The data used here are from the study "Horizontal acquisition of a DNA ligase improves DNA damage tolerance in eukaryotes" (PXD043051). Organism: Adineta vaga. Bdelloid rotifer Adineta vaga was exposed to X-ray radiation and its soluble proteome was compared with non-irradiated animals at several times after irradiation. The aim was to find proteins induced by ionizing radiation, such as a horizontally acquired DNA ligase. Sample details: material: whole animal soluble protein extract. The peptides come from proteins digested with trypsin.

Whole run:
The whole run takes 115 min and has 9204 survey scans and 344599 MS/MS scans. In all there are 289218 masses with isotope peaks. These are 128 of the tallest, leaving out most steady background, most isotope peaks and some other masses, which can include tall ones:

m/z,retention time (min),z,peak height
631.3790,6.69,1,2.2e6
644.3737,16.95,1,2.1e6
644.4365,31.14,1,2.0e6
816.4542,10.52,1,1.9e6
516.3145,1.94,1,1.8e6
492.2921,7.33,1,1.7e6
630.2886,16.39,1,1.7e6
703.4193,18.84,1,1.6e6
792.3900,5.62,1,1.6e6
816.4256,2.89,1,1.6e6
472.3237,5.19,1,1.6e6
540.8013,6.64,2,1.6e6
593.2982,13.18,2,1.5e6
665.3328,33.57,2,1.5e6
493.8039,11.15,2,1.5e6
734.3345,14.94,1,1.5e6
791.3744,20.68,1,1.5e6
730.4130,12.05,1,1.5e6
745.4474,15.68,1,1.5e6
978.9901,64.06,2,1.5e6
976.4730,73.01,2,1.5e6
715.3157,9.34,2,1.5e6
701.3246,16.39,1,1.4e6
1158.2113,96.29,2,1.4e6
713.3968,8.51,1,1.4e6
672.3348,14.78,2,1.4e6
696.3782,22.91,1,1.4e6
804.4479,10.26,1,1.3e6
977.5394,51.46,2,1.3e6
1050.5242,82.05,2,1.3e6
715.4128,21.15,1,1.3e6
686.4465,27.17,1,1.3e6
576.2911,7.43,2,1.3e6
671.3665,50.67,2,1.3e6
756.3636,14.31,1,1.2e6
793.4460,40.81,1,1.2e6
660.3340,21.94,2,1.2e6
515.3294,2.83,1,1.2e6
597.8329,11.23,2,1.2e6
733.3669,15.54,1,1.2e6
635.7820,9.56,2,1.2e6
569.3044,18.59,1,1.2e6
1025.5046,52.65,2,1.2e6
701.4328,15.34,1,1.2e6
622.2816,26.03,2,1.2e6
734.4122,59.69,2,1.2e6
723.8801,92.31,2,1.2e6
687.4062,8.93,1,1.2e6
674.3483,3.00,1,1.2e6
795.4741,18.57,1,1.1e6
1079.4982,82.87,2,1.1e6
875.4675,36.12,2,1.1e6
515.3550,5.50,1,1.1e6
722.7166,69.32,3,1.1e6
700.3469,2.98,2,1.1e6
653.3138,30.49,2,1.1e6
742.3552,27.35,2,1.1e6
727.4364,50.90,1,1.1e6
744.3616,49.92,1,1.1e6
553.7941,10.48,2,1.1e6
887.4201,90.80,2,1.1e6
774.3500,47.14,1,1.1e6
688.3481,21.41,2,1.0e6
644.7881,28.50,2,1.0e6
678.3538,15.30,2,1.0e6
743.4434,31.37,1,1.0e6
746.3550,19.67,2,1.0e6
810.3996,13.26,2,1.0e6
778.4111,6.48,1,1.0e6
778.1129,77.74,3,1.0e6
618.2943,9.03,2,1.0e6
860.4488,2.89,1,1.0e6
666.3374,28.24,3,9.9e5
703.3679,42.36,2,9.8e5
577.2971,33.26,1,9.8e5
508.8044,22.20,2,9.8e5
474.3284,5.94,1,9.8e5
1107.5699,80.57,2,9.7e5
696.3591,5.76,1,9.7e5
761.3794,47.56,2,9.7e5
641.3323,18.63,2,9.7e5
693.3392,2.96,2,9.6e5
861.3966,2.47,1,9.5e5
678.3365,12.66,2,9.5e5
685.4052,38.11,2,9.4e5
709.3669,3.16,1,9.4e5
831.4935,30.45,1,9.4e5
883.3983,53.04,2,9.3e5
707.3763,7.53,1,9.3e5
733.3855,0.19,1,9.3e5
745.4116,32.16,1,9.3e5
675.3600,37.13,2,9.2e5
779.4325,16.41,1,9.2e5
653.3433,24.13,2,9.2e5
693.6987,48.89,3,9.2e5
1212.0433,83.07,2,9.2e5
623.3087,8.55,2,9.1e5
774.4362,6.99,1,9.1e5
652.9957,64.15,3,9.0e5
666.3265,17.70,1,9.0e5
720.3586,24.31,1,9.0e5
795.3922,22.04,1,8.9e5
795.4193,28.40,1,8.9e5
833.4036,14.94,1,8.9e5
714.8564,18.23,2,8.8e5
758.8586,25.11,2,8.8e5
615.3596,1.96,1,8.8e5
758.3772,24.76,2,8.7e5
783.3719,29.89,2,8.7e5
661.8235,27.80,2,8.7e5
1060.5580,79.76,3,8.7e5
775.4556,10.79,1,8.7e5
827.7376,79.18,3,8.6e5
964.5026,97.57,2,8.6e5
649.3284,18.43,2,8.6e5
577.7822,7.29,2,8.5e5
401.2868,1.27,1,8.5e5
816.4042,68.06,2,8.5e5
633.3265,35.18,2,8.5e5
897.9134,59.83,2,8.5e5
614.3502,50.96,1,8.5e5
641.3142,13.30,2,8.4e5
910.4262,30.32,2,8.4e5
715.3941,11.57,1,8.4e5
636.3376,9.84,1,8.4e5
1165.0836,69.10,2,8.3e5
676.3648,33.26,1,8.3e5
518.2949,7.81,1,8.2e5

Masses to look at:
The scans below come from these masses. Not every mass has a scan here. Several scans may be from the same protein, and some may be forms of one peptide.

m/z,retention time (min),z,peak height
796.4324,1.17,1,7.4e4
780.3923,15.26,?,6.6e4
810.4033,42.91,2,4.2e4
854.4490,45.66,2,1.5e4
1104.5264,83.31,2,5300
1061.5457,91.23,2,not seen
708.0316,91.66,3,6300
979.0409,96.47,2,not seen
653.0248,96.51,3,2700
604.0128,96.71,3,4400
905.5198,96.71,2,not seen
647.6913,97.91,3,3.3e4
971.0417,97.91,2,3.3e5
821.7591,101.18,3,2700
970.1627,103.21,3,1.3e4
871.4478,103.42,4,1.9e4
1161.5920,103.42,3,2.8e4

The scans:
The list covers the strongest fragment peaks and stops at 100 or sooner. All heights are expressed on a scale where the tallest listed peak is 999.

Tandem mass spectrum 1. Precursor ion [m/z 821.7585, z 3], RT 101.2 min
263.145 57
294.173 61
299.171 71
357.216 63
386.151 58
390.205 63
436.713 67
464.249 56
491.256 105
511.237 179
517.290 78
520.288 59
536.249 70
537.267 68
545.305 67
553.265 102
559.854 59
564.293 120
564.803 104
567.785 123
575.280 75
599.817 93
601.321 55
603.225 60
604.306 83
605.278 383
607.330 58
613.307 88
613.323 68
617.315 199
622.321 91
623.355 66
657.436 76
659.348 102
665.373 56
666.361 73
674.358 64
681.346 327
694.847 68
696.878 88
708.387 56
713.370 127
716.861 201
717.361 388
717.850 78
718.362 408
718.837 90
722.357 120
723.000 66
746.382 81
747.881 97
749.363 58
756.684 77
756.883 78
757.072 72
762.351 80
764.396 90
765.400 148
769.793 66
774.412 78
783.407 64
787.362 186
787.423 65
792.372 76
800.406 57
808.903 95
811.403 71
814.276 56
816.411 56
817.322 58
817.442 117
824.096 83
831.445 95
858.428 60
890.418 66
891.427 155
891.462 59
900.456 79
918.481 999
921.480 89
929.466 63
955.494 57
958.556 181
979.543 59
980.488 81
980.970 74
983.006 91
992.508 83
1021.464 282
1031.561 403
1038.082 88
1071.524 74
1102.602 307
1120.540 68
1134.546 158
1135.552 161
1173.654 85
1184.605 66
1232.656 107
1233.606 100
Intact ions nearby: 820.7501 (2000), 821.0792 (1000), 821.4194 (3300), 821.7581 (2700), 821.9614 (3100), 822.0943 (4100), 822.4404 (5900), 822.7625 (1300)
Candidates:
1) FSPDKVDTMIVQAISLLDDLDK, 0.99
Source protein: Nucleolar protein 58 (EDS130_LOCUS23563, A0A814TZ03, Adineta ricciae)
Identified fragments: y_8+ = 918.481, y_6+ = 718.362, y_9+ = 1031.561, y_5+ = 605.278, b_12++ = 681.346, y_10+ = 1102.602, b_9+ = 1021.464, b_13++ = 716.861, b_11++ = 617.315, b_9++ = 511.237, b_10+ 13C = 1135.552, b_10+ = 1134.546, b_10++ = 567.785, b_11+ = 1233.606, y_7+ = 831.445, b_14-H2O++ = 764.396, b_17-NH3++ = 921.480, y_8-H2O+ = 900.456, b_5+ = 575.280, VQA internal = 299.171, b_8-H2O++ = 436.713, b_8+ = 890.418, y_14++ = 787.423, b_6+ = 674.358, y_3-H2O+ = 357.216, y_11-NH3++ = 607.330, y_12++ = 665.373

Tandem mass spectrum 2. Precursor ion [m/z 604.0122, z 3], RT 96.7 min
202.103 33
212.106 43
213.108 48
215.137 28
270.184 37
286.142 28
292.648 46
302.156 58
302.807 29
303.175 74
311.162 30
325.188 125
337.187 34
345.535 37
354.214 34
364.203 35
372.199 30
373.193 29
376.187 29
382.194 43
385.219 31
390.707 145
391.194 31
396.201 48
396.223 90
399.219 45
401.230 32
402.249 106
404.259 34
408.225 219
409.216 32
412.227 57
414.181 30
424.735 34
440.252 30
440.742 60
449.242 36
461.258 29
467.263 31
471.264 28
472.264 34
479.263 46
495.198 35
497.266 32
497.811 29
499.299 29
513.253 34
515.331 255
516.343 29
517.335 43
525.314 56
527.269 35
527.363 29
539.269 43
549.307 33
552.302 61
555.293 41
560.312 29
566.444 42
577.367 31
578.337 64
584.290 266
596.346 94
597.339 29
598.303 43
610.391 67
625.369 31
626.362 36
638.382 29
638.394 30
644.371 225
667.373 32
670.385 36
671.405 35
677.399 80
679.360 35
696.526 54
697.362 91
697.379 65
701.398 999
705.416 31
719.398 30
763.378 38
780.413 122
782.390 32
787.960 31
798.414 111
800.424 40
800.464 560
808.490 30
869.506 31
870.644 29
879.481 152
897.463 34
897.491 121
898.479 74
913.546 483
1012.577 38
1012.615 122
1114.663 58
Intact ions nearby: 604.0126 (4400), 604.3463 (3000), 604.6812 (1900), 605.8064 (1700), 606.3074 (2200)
Candidates:
1) MAVAPNLTVLVGELVGAR, 0.99
Source protein: Nucleolar protein 58 (EDS130_LOCUS23563, A0A814TZ03, Adineta ricciae)
Identified fragments: y_7+ = 701.398, y_8+ = 800.464, y_9+ = 913.546, b_6+ = 584.290, y_5+ = 515.331, y_6+ = 644.371, b_9-H2O+ = 879.481, PNL internal = 325.188, y_10+ = 1012.615, b_8-H2O+ = 780.413, b_9+ = 897.491, b_8+ = 798.414, y_4+ = 402.249, b_7+ = 697.362, APNL internal = 396.223, y_3+ = 303.175, b_3+ = 302.156, PN internal = 212.106, LVG internal = 270.184, y_6-H2O+ = 626.362, b_7-H2O+ = 679.360, y_4-NH3+ = 385.219, b_4+ = 373.193, y_10-H2O++ = 497.811, LT internal = 215.137, VGE internal = 286.142

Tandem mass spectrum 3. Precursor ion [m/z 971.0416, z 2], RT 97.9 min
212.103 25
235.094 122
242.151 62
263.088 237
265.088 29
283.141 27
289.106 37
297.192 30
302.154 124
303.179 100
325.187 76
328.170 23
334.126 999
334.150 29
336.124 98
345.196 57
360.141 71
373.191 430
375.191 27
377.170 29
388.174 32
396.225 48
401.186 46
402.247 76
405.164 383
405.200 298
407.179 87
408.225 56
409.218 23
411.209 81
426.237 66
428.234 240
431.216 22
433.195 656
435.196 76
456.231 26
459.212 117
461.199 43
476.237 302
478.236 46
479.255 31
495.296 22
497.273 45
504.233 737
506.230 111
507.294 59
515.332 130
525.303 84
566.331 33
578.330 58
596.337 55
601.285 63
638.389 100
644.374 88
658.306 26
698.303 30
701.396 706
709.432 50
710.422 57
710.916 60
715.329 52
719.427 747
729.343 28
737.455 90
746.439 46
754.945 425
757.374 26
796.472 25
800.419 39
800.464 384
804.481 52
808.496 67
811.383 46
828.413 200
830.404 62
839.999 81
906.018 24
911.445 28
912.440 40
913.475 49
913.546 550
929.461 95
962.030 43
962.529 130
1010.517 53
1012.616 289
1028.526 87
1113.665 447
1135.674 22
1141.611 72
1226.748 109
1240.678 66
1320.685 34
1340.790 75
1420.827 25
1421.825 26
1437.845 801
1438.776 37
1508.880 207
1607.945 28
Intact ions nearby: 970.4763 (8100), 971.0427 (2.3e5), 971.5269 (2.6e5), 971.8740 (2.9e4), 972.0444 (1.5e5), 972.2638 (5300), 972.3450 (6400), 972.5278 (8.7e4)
Compared with scan 2, this peptide measures about 131.05 Da heavier. Shared peaks include scan 2's y_3+, y_4+, y_5+, y_6+, y_7+, y_8+, y_9+ and y_10+. Shifted by that mass: scan 2's b_6+ to 715.329 (b_7+ here), b_7+ to 828.413 (b_8+ here), b_8+ to 929.461 (b_9+ here), b_9+ to 1028.526 (b_10+ here).
Candidates:
1) MMAVAPNLTVLVGELVGAR, 0.99
Source protein: Nucleolar protein 58 (EDS130_LOCUS23563, A0A814TZ03, Adineta ricciae)
Identified fragments: b_3+ = 334.126, y_14+ = 1437.845, y_14++ = 719.427, b_5+ = 504.233, y_7+ = 701.396, b_4+ = 433.195, y_9+ = 913.546, y_11+ = 1113.665, MAVA internal = 373.191, y_15++ = 754.945, y_8+ = 800.464, a_5+ = 476.237, a_4+ = 405.200, y_10+ = 1012.616, b_2+ = 263.088, y_15+ = 1508.880, b_8+ = 828.413, y_5+ = 515.332, parent-NH3++ = 962.529, MAV internal = 302.154, a_2+ = 235.094, y_12+ = 1226.748, PNLTVL internal = 638.389, y_3+ = 303.179, b_9+ = 929.461, y_6+ = 644.374, b_10+ = 1028.526, PNLTV internal = 525.303, y_17++ = 839.999, y_4+ = 402.247, PNL internal = 325.187, y_13+ = 1340.790, b_11+ = 1141.611, PNLT internal = 426.237, b_12+ = 1240.678, b_6+ = 601.285, AVA internal = 242.151, y_14-NH3++ = 710.916, y_14-H2O++ = 710.422, b_10-H2O+ = 1010.517, y_16++ = 804.481, b_7+ = 715.329, APNL internal = 396.225, b_8-NH3+ = 811.383, y_15-NH3++ = 746.439, parent-H2O++ = 962.030, b_9-NH3+ = 912.440, a_8+ = 800.419, b_7-NH3+ = 698.303, b_9-H2O+ = 911.445, y_16+ = 1607.945, APN internal = 283.141, y_14-NH3+ 13C = 1421.825, y_14-NH3+ = 1420.827, PN internal = 212.103

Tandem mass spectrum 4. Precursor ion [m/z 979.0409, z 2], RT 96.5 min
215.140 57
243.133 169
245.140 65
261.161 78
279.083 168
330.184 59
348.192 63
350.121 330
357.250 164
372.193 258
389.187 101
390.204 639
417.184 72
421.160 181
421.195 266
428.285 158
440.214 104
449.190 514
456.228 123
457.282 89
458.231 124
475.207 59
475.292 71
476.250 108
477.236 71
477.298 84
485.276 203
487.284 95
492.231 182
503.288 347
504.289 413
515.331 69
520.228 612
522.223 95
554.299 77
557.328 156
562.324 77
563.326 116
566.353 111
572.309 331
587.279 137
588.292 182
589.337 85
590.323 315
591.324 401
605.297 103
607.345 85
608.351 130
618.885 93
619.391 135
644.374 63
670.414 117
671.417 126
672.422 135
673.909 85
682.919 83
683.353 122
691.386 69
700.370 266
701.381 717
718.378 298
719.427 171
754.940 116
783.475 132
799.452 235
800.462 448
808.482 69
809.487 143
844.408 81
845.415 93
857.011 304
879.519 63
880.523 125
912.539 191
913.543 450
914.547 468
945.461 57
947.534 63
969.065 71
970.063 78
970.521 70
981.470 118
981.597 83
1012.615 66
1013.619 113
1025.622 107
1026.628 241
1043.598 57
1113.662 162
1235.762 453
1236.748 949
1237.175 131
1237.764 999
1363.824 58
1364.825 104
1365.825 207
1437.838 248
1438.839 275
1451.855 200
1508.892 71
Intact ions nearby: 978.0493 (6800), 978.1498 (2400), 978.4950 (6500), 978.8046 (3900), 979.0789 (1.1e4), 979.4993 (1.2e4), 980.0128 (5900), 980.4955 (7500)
Relative to scan 3, this peptide measures about 16.00 Da heavier. The peaks in common include that scan's y_8+, y_9+, y_10+, y_11+, y_14+, y_14++, y_15+ and y_15++. Shifted by that mass: that scan's b_2+ to 279.083, b_3+ to 350.121, b_4+ to 449.190, b_5+ to 520.228, b_8+ to 844.408.
Candidates:
1) MM[Oxidation]AVAPNLTVLVGELVGAR, 0.60
2) M[Oxidation]MAVAPNLTVLVGELVGAR, 0.40
Source protein: Nucleolar protein 58 (EDS130_LOCUS23563, A0A814TZ03, Adineta ricciae)
Identified fragments (top candidate): b_5+ = 520.228, b_4+ = 449.190, y_9+ 13C = 914.547, y_9+ = 913.543, y_8+ = 800.462, b_3+ = 350.121, y_14+ 13C = 1438.839, a_4+ = 421.195, y_14+ = 1437.838, a_5+ = 492.231, y_14++ = 719.427, b_2+ = 279.083, y_11+ = 1113.662, y_11++ = 557.328, b_5-CH4SO+ = 456.228, y_15++ = 754.940, M[Oxidation]AVA internal = 389.187, y_9++ = 457.282, b_8+ = 844.408, y_15+ = 1508.892, parent-NH3++ = 970.521, y_5+ = 515.331, y_10+ = 1012.615, y_6+ = 644.374, b_9+ = 945.461

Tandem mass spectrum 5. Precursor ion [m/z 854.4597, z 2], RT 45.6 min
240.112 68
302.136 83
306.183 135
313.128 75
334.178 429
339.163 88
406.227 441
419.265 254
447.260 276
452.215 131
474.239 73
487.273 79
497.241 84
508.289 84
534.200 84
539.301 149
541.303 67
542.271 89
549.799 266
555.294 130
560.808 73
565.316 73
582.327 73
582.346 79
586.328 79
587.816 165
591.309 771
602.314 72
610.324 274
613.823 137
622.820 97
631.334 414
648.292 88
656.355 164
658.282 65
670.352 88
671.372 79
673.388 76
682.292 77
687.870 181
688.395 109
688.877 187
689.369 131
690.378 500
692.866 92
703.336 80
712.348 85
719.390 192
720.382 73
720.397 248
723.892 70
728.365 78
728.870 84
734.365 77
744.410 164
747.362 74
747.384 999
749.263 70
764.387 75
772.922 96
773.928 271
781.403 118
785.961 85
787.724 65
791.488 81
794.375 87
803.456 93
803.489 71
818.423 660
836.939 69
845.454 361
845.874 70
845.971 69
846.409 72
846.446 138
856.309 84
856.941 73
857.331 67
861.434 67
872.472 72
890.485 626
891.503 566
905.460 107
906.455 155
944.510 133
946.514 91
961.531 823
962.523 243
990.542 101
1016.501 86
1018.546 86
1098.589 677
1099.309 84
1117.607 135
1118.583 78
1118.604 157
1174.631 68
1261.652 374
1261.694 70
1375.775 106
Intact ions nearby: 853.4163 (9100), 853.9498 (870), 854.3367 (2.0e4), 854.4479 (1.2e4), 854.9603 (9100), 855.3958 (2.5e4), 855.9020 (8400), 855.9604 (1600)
Candidates:
1) YGLIYHASLVGQTSAK, 0.99
Source protein: Nucleolar protein 58 (EDS130_LOCUS23563, A0A814TZ03, Adineta ricciae)
Identified fragments: b_6+ = 747.384, y_10+ = 961.531, y_6+ = 591.309, y_11+ = 1098.589, b_7+ = 818.423, y_9+ = 890.485, y_7+ = 690.378, y_4+ = 406.227, b_3+ = 334.178, y_12++ = 631.334, y_12+ = 1261.652, parent-H2O++ = 845.454, b_4+ = 447.260, b_5+ = 610.324, y_11++ = 549.799, a_4+ = 419.265, a_6+ = 719.390, y_13++ = 687.870, b_11++ = 587.816, y_14++ = 744.410, b_10+ 13C = 1118.604, a_3+ = 306.183, b_10+ = 1117.607, y_10-NH3+ = 944.510, b_15++ = 781.403, b_8+ = 905.460, a_9+ = 990.542, y_12-NH3++ = 622.820, y_15++ = 772.922, y_8+ = 803.456, b_9+ = 1018.546, a_5+ = 582.327, y_9-H2O+ = 872.472, b_11+ = 1174.631

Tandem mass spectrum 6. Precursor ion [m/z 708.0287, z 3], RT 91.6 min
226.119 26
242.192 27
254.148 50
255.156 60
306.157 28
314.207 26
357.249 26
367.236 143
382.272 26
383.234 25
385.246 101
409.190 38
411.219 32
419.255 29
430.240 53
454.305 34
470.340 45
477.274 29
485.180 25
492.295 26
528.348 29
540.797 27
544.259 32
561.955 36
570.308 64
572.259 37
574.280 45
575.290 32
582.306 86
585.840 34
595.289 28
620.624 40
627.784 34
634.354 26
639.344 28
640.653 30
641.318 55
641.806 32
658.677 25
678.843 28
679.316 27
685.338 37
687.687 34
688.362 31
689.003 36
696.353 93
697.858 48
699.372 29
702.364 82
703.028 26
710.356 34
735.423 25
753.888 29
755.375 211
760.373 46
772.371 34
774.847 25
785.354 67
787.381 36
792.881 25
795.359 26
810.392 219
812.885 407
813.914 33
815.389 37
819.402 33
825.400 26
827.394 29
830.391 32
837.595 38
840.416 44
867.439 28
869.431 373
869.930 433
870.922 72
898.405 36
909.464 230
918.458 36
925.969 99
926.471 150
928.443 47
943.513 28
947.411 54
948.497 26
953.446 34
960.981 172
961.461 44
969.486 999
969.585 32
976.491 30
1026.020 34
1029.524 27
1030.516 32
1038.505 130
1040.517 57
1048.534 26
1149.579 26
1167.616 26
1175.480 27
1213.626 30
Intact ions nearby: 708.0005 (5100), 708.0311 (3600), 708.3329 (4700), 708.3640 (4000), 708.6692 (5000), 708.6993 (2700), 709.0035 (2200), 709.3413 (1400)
Candidates:
1) AISLLDDLDKEVNNYIMR, 0.99
Source protein: Nucleolar protein 58 (EDS130_LOCUS23563, A0A814TZ03, Adineta ricciae)
Identified fragments: y_16++ = 969.486, y_14++ 13C = 869.930, y_13++ = 812.885, y_14++ = 869.431, y_7+ = 909.464, y_6+ = 810.392, y_12++ = 755.375, y_16-NH3++ = 960.981, y_15++ 13C = 926.471, b_4-H2O+ = 367.236, y_8+ = 1038.505, b_4+ = 385.246, y_15++ = 925.969, y_5+ = 696.353, y_4+ = 582.306, parent-NH3+++ = 702.364, y_10++ = 641.318, b_3-H2O+ = 254.148, y_11++ = 697.858, y_17++ = 1026.020, y_9-NH3++ = 575.290, b_11+ = 1213.626, y_2+ = 306.157, y_5-NH3+ = 679.316, ISL internal = 314.207, y_9-NH3+ = 1149.579, a_4+ = 357.249

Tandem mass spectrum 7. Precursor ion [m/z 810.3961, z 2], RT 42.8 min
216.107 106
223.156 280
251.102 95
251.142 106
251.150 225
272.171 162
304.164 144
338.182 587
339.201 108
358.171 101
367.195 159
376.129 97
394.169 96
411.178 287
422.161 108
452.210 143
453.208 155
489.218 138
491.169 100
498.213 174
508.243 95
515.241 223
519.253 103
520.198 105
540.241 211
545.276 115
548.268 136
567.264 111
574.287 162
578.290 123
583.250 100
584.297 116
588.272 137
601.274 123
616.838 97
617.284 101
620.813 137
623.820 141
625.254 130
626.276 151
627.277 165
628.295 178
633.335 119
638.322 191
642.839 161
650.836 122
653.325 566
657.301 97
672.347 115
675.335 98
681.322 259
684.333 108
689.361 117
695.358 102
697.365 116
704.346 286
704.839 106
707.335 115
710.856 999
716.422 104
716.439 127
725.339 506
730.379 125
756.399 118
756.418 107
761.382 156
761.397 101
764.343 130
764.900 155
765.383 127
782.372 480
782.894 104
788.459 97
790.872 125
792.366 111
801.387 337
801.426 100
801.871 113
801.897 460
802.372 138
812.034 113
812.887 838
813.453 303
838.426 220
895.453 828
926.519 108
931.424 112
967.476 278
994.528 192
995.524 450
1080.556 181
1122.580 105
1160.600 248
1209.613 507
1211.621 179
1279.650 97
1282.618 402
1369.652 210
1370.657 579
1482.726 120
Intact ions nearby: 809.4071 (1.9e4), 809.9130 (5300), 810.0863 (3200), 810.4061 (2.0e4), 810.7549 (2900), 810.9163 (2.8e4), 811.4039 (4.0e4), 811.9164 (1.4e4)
Candidates:
1) HLC[Carbamidomethyl]SQVIEISDYR, 0.99
Source protein: Nucleolar protein 58 (EDS130_LOCUS23563, A0A814TZ03, Adineta ricciae)
Identified fragments: y_7+ = 895.453, y_2+ = 338.182, y_5+ = 653.325, y_10+ = 1209.613, b_6+ = 725.339, y_6+ = 782.372, b_11+ = 1282.618, parent-H2O++ = 801.387, b_3+ = 411.178, a_2+ = 223.156, b_8+ = 967.476, b_2+ = 251.150, b_7+ = 838.426, y_4+ = 540.241, y_11+ = 1369.652, y_8+ = 994.528, b_9+ = 1080.556, b_4+ = 498.213, y_3+ = 453.208, b_5+ = 626.276, y_12+ = 1482.726, b_10++ = 584.297, b_6-H2O+ = 707.335, y_9+ = 1122.580, C[Carbamidomethyl]SQ internal = 376.129

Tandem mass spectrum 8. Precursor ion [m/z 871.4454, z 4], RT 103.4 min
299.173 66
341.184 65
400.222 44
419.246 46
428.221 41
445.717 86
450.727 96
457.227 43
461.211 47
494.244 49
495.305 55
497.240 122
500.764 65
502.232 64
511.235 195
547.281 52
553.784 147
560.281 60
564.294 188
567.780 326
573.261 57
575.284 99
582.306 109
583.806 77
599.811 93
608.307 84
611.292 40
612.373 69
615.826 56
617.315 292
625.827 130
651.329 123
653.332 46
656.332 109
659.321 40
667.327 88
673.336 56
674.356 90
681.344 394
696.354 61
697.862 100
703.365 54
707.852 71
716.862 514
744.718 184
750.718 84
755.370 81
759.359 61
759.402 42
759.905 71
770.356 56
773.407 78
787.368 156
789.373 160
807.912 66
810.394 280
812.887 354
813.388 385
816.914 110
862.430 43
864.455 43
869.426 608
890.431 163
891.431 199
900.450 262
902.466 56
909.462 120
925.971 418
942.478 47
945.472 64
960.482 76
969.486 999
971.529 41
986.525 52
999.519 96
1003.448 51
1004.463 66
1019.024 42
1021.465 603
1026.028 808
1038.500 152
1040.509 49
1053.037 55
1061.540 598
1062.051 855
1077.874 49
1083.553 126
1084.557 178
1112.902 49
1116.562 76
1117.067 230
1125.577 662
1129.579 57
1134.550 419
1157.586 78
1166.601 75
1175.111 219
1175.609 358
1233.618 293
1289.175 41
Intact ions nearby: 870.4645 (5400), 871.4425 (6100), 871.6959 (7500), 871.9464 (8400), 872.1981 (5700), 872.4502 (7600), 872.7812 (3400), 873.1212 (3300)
Against scan 1, the neutral mass is about 1019.50 Da heavier. The peaks in common include scan 1's b_9+, b_9++, b_10+, b_10++, b_11+, b_11++, b_12++ and b_13++. Moved by the same mass, divided by the ion's charge: scan 1's y_12++ to 1175.111 (y_20++ here).
Candidates:
1) FSPDKVDTMIVQAISLLDDLDKEVNNYIMR, 0.99
Source protein: Nucleolar protein 58 (EDS130_LOCUS23563, A0A814TZ03, Adineta ricciae)
Identified fragments: y_16++ = 969.486, y_18++ 13C = 1062.051, y_17++ = 1026.028, y_19++ = 1125.577, y_14++ = 869.426, b_9+ = 1021.465, y_18++ = 1061.540, b_13++ = 716.862, b_10+ = 1134.550, y_15++ = 925.971, b_12++ = 681.344, y_13++ 13C = 813.388, y_20++ 13C = 1175.609, y_13++ = 812.887, b_10++ = 567.780, b_11+ = 1233.618, b_11++ = 617.315, y_6+ = 810.394, y_19-NH3++ = 1117.067, y_20++ = 1175.111, b_9++ = 511.235, y_4-H2O+ = 564.294, b_8+ = 890.431, b_7+ = 789.373, y_8+ = 1038.500, y_28+++ = 1083.553, y_7+ = 909.462, b_15++ = 816.914, y_4+ = 582.306, y_11++ = 697.862, b_5+ = 575.284, b_6+ = 674.356, b_8++ = 445.717, b_11-H2O++ = 608.307, y_19+++ = 750.718, y_12++ = 755.370, b_14++ = 773.407, y_9++ = 583.806, y_16-H2O++ = 960.482, y_19-H2O++ = 1116.562, y_9+ = 1166.601, b_13-H2O++ = 707.852, VQA internal = 299.173, b_15-H2O++ = 807.912, PDK internal = 341.184, b_9-H2O++ = 502.232, y_5+ = 696.354, y_18-NH3++ = 1053.037, b_9-H2O+ = 1003.448, y_3+ = 419.246, QAIS internal = 400.222, a_8+ = 862.430, b_16-H2O++ = 864.455, LLDD internal = 457.227

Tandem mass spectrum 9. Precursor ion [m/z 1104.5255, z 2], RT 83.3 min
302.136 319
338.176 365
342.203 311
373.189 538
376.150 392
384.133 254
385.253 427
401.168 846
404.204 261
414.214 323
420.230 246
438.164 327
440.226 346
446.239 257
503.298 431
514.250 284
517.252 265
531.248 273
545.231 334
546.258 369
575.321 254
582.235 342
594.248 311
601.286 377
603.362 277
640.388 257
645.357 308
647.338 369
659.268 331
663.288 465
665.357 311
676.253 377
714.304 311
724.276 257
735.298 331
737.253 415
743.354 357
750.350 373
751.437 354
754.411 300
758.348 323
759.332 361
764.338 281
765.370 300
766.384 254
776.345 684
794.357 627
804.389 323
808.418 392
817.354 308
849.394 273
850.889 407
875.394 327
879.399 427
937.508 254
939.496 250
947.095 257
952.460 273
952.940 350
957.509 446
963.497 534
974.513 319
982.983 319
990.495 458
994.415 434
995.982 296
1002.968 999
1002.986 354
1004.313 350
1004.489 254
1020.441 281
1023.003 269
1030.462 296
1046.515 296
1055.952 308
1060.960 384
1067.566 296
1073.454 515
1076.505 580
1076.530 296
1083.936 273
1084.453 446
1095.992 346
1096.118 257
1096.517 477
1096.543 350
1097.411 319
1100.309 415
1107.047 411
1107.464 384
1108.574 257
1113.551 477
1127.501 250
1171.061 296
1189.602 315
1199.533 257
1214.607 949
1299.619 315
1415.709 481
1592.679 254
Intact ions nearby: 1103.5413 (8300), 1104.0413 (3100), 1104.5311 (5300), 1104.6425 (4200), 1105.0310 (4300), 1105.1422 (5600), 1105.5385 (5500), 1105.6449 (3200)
Candidates:
1) EAAEISMGTEISEEDITNIR, 0.90
Source protein: Nucleolar protein 58 (EDS130_LOCUS23563, A0A814TZ03, Adineta ricciae)
Identified fragments: b_4+ = 401.168, y_4+ = 503.298, b_6+ = 601.286, y_14++ = 804.389, y_10+ = 1189.602, y_18-NH3++ = 995.982, y_9+ = 1076.530, b_5+ = 514.250, y_18++ = 1004.489, b_15+ = 1592.679

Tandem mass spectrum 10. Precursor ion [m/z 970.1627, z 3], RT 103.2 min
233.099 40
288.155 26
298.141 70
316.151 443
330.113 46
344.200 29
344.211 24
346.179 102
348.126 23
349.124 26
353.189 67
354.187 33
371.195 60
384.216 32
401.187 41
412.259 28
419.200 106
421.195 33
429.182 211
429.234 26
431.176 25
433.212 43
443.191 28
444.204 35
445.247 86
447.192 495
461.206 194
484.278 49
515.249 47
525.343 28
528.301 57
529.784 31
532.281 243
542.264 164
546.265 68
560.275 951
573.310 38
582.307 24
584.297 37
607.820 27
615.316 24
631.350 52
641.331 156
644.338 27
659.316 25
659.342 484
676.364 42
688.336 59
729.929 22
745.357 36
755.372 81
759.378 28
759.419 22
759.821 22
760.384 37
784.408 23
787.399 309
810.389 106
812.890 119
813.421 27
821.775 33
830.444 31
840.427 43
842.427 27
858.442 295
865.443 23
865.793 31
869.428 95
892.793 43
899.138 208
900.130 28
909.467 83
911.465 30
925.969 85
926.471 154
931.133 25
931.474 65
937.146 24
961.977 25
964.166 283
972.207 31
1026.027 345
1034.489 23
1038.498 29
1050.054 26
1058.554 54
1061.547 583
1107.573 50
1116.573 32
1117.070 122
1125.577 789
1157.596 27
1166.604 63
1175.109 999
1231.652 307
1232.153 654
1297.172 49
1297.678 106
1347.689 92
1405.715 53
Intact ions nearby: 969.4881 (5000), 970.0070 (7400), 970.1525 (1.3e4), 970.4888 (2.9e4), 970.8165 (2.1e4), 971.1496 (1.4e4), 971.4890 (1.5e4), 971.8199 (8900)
Compared with scan 8, the neutral mass is about 574.29 Da lighter. The peaks in common include that scan's y_12++, y_13++, y_14++, y_15++, y_17++, y_18++, y_19++ and y_20++. Shifted by that mass: scan 8's b_8+ to 316.151 (b_3+ here), b_10+ to 560.275 (b_5+ here), b_11+ to 659.342 (b_6+ here).
Candidates:
1) VDTMIVQAISLLDDLDKEVNNYIMR, 0.98
Source protein: Nucleolar protein 58 (EDS130_LOCUS23563, A0A814TZ03, Adineta ricciae)
Identified fragments: y_20++ = 1175.109, b_5+ = 560.275, y_19++ = 1125.577, y_21++ 13C = 1232.153, y_18++ = 1061.547, b_4+ = 447.192, b_6+ = 659.342, b_3+ = 316.151, y_17++ = 1026.027, b_7+ = 787.399, y_21++ = 1231.652, b_8+ = 858.442, parent-H2O+++ = 964.166, a_5+ = 532.281, b_4-H2O+ = 429.182, DTMI internal = 461.206, b_5-H2O+ = 542.264, b_6-H2O+ = 641.331, y_15++ 13C = 926.471, y_19-NH3++ = 1117.070, y_13++ = 812.890, y_22++ 13C = 1297.678, y_6+ = 810.389, TMI internal = 346.179, y_14++ = 869.428, y_23++ = 1347.689, TMIV internal = 445.247, y_15++ = 925.969, y_7+ = 909.467, y_12++ = 755.372, b_3-H2O+ = 298.141, y_9+ = 1166.604, b_10+ = 1058.554, a_6+ = 631.350, y_22++ = 1297.172, DTM-H2O internal = 330.113, b_8-H2O+ = 840.427, y_19-H2O++ = 1116.573, a_8+ = 830.444, y_8+ = 1038.498, MIV internal = 344.200, IVQA internal = 412.259, SLLD internal = 429.234, a_3+ = 288.155, b_19++ = 1050.054, y_4+ = 582.307, y_24+++ = 937.146, DTM internal = 348.126

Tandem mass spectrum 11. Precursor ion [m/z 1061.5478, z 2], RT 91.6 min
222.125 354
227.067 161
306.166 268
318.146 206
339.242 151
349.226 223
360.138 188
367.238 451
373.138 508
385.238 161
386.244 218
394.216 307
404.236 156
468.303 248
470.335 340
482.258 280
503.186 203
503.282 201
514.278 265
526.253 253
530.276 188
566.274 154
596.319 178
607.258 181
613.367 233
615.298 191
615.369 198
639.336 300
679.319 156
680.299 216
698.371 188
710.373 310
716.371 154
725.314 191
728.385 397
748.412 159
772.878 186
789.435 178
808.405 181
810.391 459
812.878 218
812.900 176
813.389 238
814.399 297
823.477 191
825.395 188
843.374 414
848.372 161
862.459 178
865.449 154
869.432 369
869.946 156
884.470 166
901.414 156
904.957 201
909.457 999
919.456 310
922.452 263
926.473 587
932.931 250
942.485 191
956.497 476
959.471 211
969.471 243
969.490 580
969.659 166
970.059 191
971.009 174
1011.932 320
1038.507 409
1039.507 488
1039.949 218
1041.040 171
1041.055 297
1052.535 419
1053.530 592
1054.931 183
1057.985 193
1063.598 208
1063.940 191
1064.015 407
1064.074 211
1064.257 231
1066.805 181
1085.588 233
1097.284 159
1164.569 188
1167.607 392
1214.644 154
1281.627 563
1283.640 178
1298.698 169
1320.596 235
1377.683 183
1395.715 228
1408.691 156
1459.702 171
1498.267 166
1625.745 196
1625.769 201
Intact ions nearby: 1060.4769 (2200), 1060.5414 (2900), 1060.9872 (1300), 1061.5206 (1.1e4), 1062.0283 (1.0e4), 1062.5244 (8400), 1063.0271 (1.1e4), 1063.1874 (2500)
Same neutral mass as scan 6, at another charge and at about the same time. Shared peaks include that scan's y_6+, y_7+, y_8+, y_13++, y_14++ and y_16++.
Candidates:
1) AISLLDDLDKEVNNYIMR, 0.99
Source protein: Nucleolar protein 58 (EDS130_LOCUS23563, A0A814TZ03, Adineta ricciae)
Identified fragments: y_7+ = 909.457, y_16++ = 969.490, y_10+ = 1281.627, y_8+ 13C = 1039.507, b_9+ = 956.497, y_6+ = 810.391, b_4-H2O+ = 367.238, parent-H2O++ = 1052.535, y_8+ = 1038.507, b_7+ = 728.385, y_14++ = 869.432, b_7-H2O+ = 710.373, b_6+ = 613.367, y_13++ = 812.878, y_11-NH3+ = 1377.683, y_5-NH3+ = 679.319

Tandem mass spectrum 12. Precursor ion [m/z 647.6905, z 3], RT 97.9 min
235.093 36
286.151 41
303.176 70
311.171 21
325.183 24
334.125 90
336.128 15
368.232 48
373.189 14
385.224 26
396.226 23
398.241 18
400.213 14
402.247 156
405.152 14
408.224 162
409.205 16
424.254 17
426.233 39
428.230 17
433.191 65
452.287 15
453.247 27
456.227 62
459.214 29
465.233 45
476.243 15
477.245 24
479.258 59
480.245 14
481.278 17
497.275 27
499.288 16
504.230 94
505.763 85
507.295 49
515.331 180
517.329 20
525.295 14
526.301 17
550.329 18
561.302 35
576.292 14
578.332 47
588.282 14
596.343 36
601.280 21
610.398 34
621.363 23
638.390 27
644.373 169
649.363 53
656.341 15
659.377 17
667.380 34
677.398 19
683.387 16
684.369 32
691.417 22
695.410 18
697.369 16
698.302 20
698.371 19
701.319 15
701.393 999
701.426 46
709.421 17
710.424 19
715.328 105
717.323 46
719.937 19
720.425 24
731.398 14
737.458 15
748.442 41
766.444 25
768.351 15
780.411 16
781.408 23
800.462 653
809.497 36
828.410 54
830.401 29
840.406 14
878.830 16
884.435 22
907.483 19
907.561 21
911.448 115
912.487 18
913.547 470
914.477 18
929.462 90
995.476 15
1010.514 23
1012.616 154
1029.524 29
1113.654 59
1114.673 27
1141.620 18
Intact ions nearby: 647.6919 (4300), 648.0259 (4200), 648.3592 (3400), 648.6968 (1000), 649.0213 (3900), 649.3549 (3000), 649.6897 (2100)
Same neutral mass as scan 3, in a different charge state and at about the same time. The peaks in common include scan 3's y_4+, y_5+, y_6+, y_7+, y_8+, y_9+, y_10+ and y_11+.
Candidates:
1) MMAVAPNLTVLVGELVGAR, 0.99
Source protein: Nucleolar protein 58 (EDS130_LOCUS23563, A0A814TZ03, Adineta ricciae)
Identified fragments: y_7+ = 701.393, y_8+ = 800.462, y_9+ = 913.547, y_5+ = 515.331, y_6+ = 644.373, y_4+ = 402.247, y_10+ = 1012.616, b_9-H2O+ = 911.448, b_7+ = 715.328, b_5+ = 504.230, b_3+ = 334.125, b_9+ = 929.462, y_3+ = 303.176, b_4+ = 433.191, y_11+ = 1113.654, b_8+ = 828.410, y_3-NH3+ = 286.151, PNLT internal = 426.233, a_2+ = 235.093, y_7-NH3+ = 684.369, PNLTVL internal = 638.390, APNL internal = 396.226, b_10-H2O+ = 1010.514, b_6+ = 601.280, b_7-NH3+ = 698.302, y_14-H2O++ = 710.424, b_11+ = 1141.620, y_7-H2O+ = 683.387, MAVA internal = 373.189

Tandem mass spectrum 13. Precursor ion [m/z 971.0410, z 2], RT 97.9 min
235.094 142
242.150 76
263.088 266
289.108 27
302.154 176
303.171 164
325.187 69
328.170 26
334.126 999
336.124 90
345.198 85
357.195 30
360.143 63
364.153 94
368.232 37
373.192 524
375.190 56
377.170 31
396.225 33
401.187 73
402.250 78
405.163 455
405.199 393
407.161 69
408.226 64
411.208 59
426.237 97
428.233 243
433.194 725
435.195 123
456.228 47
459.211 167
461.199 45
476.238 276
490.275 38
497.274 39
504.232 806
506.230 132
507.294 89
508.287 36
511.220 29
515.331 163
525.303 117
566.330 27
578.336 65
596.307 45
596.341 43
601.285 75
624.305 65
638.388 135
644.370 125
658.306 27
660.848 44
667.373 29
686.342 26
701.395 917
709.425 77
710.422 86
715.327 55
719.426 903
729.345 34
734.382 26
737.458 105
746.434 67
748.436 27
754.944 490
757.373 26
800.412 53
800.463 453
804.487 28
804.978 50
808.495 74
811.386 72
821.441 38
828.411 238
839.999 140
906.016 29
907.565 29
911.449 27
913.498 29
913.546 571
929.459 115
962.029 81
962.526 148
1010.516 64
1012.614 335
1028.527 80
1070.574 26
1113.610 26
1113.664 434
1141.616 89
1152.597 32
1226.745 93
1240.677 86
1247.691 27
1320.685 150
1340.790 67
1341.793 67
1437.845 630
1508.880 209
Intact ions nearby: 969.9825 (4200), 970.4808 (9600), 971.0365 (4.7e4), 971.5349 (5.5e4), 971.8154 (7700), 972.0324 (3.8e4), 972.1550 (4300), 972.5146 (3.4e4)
Same precursor as scan 3 and at about the same time. Recurring here: that scan's y_11+, y_12+, y_13+, y_14+, y_14++, y_15+, y_15++ and y_17++.
Candidates:
1) MMAVAPNLTVLVGELVGAR, 0.99
Source protein: Nucleolar protein 58 (EDS130_LOCUS23563, A0A814TZ03, Adineta ricciae)
Identified fragments: b_3+ = 334.126, y_7+ = 701.395, y_14++ = 719.426, b_5+ = 504.232, b_4+ = 433.194, y_14+ = 1437.845, y_9+ = 913.546, MAVA internal = 373.192, y_15++ = 754.944, y_8+ = 800.463, y_11+ = 1113.664, a_4+ = 405.199, y_10+ = 1012.614, a_5+ = 476.238, b_2+ = 263.088, b_8+ = 828.411, y_15+ = 1508.880, MAV internal = 302.154, y_5+ = 515.331, parent-NH3++ = 962.526, a_2+ = 235.094, y_17++ = 839.999, PNLTVL internal = 638.388, y_6+ = 644.370, PNLTV internal = 525.303, b_9+ = 929.459, PNLT internal = 426.237, y_12+ = 1226.745, b_11+ = 1141.616, y_14-H2O++ = 710.422, b_12+ = 1240.677, parent-H2O++ = 962.029, b_10+ = 1028.527, y_4+ = 402.250, AVA internal = 242.150, b_6+ = 601.285, b_8-NH3+ = 811.386, PNL internal = 325.187, y_15-NH3++ = 746.434, y_13+ 13C = 1341.793, y_13+ = 1340.790, b_10-H2O+ = 1010.516, b_7+ = 715.327, a_8+ = 800.412, APNL internal = 396.225, b_9-H2O+ = 911.449, a_11+ = 1113.610

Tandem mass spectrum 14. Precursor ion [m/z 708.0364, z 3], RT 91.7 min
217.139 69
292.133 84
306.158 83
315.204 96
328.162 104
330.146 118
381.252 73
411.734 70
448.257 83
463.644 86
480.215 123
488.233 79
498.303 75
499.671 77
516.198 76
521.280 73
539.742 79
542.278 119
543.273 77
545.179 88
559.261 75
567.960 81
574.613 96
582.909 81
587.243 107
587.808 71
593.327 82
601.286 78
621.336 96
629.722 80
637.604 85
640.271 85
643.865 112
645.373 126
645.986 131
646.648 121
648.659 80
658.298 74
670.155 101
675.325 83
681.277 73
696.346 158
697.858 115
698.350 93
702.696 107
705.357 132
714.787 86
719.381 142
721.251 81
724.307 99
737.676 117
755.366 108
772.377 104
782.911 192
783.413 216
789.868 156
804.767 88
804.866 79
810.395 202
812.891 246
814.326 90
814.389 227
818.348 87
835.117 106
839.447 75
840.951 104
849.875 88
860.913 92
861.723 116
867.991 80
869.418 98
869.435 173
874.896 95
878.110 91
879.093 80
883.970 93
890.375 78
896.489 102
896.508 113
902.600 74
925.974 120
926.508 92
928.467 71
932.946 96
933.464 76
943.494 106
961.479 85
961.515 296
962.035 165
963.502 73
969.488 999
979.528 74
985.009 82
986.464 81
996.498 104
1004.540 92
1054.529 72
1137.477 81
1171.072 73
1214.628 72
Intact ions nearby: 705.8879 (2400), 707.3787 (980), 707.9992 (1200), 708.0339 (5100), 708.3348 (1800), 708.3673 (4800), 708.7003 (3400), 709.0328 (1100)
The same neutral mass as scan 11, at another charge and at about the same time. Shared peaks include scan 11's y_6+, y_13++, y_14++ and y_16++.
Candidates:
1) AISLLDDLDKEVNNYIMR, 0.99
Source protein: Nucleolar protein 58 (EDS130_LOCUS23563, A0A814TZ03, Adineta ricciae)
Identified fragments: y_16++ = 969.488, y_13++ = 812.891, y_6+ = 810.395, y_14++ = 869.435, y_5+ = 696.346, b_13-NH3++ = 705.357, y_15++ = 925.974, y_11++ = 697.858, y_12++ = 755.366, VNN internal = 328.162, y_14-NH3++ = 860.913, y_2+ = 306.158

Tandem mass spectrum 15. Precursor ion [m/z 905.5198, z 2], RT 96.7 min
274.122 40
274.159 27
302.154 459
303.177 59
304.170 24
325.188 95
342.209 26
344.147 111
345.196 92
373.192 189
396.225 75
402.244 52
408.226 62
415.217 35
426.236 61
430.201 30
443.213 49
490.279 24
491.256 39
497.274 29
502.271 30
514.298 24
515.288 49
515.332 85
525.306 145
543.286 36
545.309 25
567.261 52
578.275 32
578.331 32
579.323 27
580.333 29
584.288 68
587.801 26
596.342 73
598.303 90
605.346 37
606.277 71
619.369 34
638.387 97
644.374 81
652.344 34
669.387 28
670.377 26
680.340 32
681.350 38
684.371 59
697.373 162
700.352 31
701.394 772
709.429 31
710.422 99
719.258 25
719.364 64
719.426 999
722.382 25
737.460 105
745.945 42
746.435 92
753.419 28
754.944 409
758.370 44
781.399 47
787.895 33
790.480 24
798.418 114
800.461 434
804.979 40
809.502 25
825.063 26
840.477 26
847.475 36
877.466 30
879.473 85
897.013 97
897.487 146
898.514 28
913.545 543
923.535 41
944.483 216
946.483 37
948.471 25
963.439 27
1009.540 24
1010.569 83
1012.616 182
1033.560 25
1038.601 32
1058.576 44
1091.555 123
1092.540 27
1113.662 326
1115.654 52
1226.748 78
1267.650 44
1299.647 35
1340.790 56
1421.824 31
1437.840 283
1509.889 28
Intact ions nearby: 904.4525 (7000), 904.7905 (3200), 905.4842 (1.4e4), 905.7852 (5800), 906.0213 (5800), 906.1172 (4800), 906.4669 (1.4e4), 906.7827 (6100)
Same neutral mass as scan 2, in a different charge state and at about the same time. Shared peaks include that scan's y_3+, y_4+, y_5+, y_6+, y_7+, y_8+, y_9+ and y_10+.
Candidates:
1) MAVAPNLTVLVGELVGAR, 0.99
Source protein: Nucleolar protein 58 (EDS130_LOCUS23563, A0A814TZ03, Adineta ricciae)
Identified fragments: y_14++ = 719.426, y_7+ = 701.394, y_9+ = 913.545, b_3+ = 302.154, y_8+ = 800.461, y_15++ = 754.944, y_11+ = 1113.662, y_14+ = 1437.840, b_4+ = 373.192, y_10+ = 1012.616, b_7+ = 697.373, b_9+ = 897.487, PNLTV internal = 525.306, b_8+ = 798.418, y_14-H2O++ = 710.422, parent-NH3++ = 897.013, PNLTVL internal = 638.387, PNL internal = 325.188, a_4+ = 345.196, y_15-NH3++ = 746.435, y_5+ = 515.332, b_9-H2O+ = 879.473, b_10+ = 1010.569, y_6+ = 644.374, y_12+ = 1226.748, APNL internal = 396.225, b_6+ = 584.288, PNLT internal = 426.236, y_7-NH3+ = 684.371, y_3+ = 303.177, y_13+ = 1340.790, y_4+ = 402.244, b_6-NH3+ = 567.261, b_8-NH3+ = 781.399, y_15-H2O++ = 745.945, b_7-NH3+ = 680.340, a_3+ = 274.159

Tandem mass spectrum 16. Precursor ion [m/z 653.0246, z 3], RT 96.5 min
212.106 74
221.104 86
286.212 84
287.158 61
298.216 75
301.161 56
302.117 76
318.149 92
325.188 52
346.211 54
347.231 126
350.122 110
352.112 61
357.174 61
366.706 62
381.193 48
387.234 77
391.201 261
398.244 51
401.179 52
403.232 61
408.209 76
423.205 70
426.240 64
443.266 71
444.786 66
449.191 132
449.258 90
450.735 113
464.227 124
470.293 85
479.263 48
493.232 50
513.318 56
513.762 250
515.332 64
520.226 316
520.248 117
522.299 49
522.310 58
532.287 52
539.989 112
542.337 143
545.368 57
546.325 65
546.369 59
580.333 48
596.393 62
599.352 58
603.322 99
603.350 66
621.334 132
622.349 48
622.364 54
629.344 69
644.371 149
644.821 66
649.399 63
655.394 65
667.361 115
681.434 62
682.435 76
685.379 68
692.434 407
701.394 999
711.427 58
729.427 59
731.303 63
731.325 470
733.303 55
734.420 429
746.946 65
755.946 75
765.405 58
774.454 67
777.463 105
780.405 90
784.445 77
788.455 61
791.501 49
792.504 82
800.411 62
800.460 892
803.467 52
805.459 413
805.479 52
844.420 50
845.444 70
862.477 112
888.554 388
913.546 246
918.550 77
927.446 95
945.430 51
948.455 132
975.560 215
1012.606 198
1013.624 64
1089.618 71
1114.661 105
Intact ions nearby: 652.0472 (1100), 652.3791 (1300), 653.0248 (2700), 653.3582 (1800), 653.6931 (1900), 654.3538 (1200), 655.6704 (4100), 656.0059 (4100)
Relative to scan 3, the neutral mass is about 15.98 Da heavier. Shared peaks include that scan's y_5+, y_6+, y_7+, y_8+, y_9+ and y_10+. Shifted by that mass: that scan's b_5+ to 520.226, b_7+ to 731.325.
Candidates:
1) M[Oxidation]MAVAPNLTVLVGELVGAR, 0.50
2) MM[Oxidation]AVAPNLTVLVGELVGAR, 0.45
Source protein: Nucleolar protein 58 (EDS130_LOCUS23563, A0A814TZ03, Adineta ricciae)
Identified fragments (top candidate): y_7+ = 701.394, y_8+ = 800.460, b_7+ = 731.325, b_5+ = 520.226, y_9+ = 913.546, y_10+ = 1012.606, y_6+ = 644.371, b_4+ = 449.191, b_3+ = 350.122, b_9-H2O+ = 927.446, b_8-CH4SO+ = 780.405, y_5+ = 515.332, PNL internal = 325.188, b_8+ = 844.420

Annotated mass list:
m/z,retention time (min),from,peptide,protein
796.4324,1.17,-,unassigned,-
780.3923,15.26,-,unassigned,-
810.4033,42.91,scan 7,HLC[Carbamidomethyl]SQVIEISDYR,Nucleolar protein 58 (A0A814TZ03)
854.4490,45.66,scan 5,YGLIYHASLVGQTSAK,Nucleolar protein 58 (A0A814TZ03)
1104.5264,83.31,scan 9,EAAEISMGTEISEEDITNIR,Nucleolar protein 58 (A0A814TZ03)
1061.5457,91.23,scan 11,AISLLDDLDKEVNNYIMR,Nucleolar protein 58 (A0A814TZ03)
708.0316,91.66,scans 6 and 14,AISLLDDLDKEVNNYIMR,Nucleolar protein 58 (A0A814TZ03)
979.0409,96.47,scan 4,MM[Oxidation]AVAPNLTVLVGELVGAR (site uncertain),Nucleolar protein 58 (A0A814TZ03)
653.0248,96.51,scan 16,M[Oxidation]MAVAPNLTVLVGELVGAR (site uncertain),Nucleolar protein 58 (A0A814TZ03)
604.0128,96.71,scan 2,MAVAPNLTVLVGELVGAR,Nucleolar protein 58 (A0A814TZ03)
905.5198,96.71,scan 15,MAVAPNLTVLVGELVGAR,Nucleolar protein 58 (A0A814TZ03)
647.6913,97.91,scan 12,MMAVAPNLTVLVGELVGAR,Nucleolar protein 58 (A0A814TZ03)
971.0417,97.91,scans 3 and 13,MMAVAPNLTVLVGELVGAR,Nucleolar protein 58 (A0A814TZ03)
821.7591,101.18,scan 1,FSPDKVDTMIVQAISLLDDLDK,Nucleolar protein 58 (A0A814TZ03)
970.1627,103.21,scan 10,VDTMIVQAISLLDDLDKEVNNYIMR,Nucleolar protein 58 (A0A814TZ03)
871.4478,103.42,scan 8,FSPDKVDTMIVQAISLLDDLDKEVNNYIMR,Nucleolar protein 58 (A0A814TZ03)
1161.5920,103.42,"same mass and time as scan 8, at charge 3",FSPDKVDTMIVQAISLLDDLDKEVNNYIMR,Nucleolar protein 58 (A0A814TZ03)

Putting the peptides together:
- Scans 1, 2, 3, 4, 5, 6, 7, 8, 9, 10, 11, 12, 13, 14, 15 and 16: 9 peptides of Nucleolar protein 58 (EDS130_LOCUS23563, A0A814TZ03, Adineta ricciae). These scans cover residues 153-182, 232-264, 275-293 and 334-349 of its 461 residues.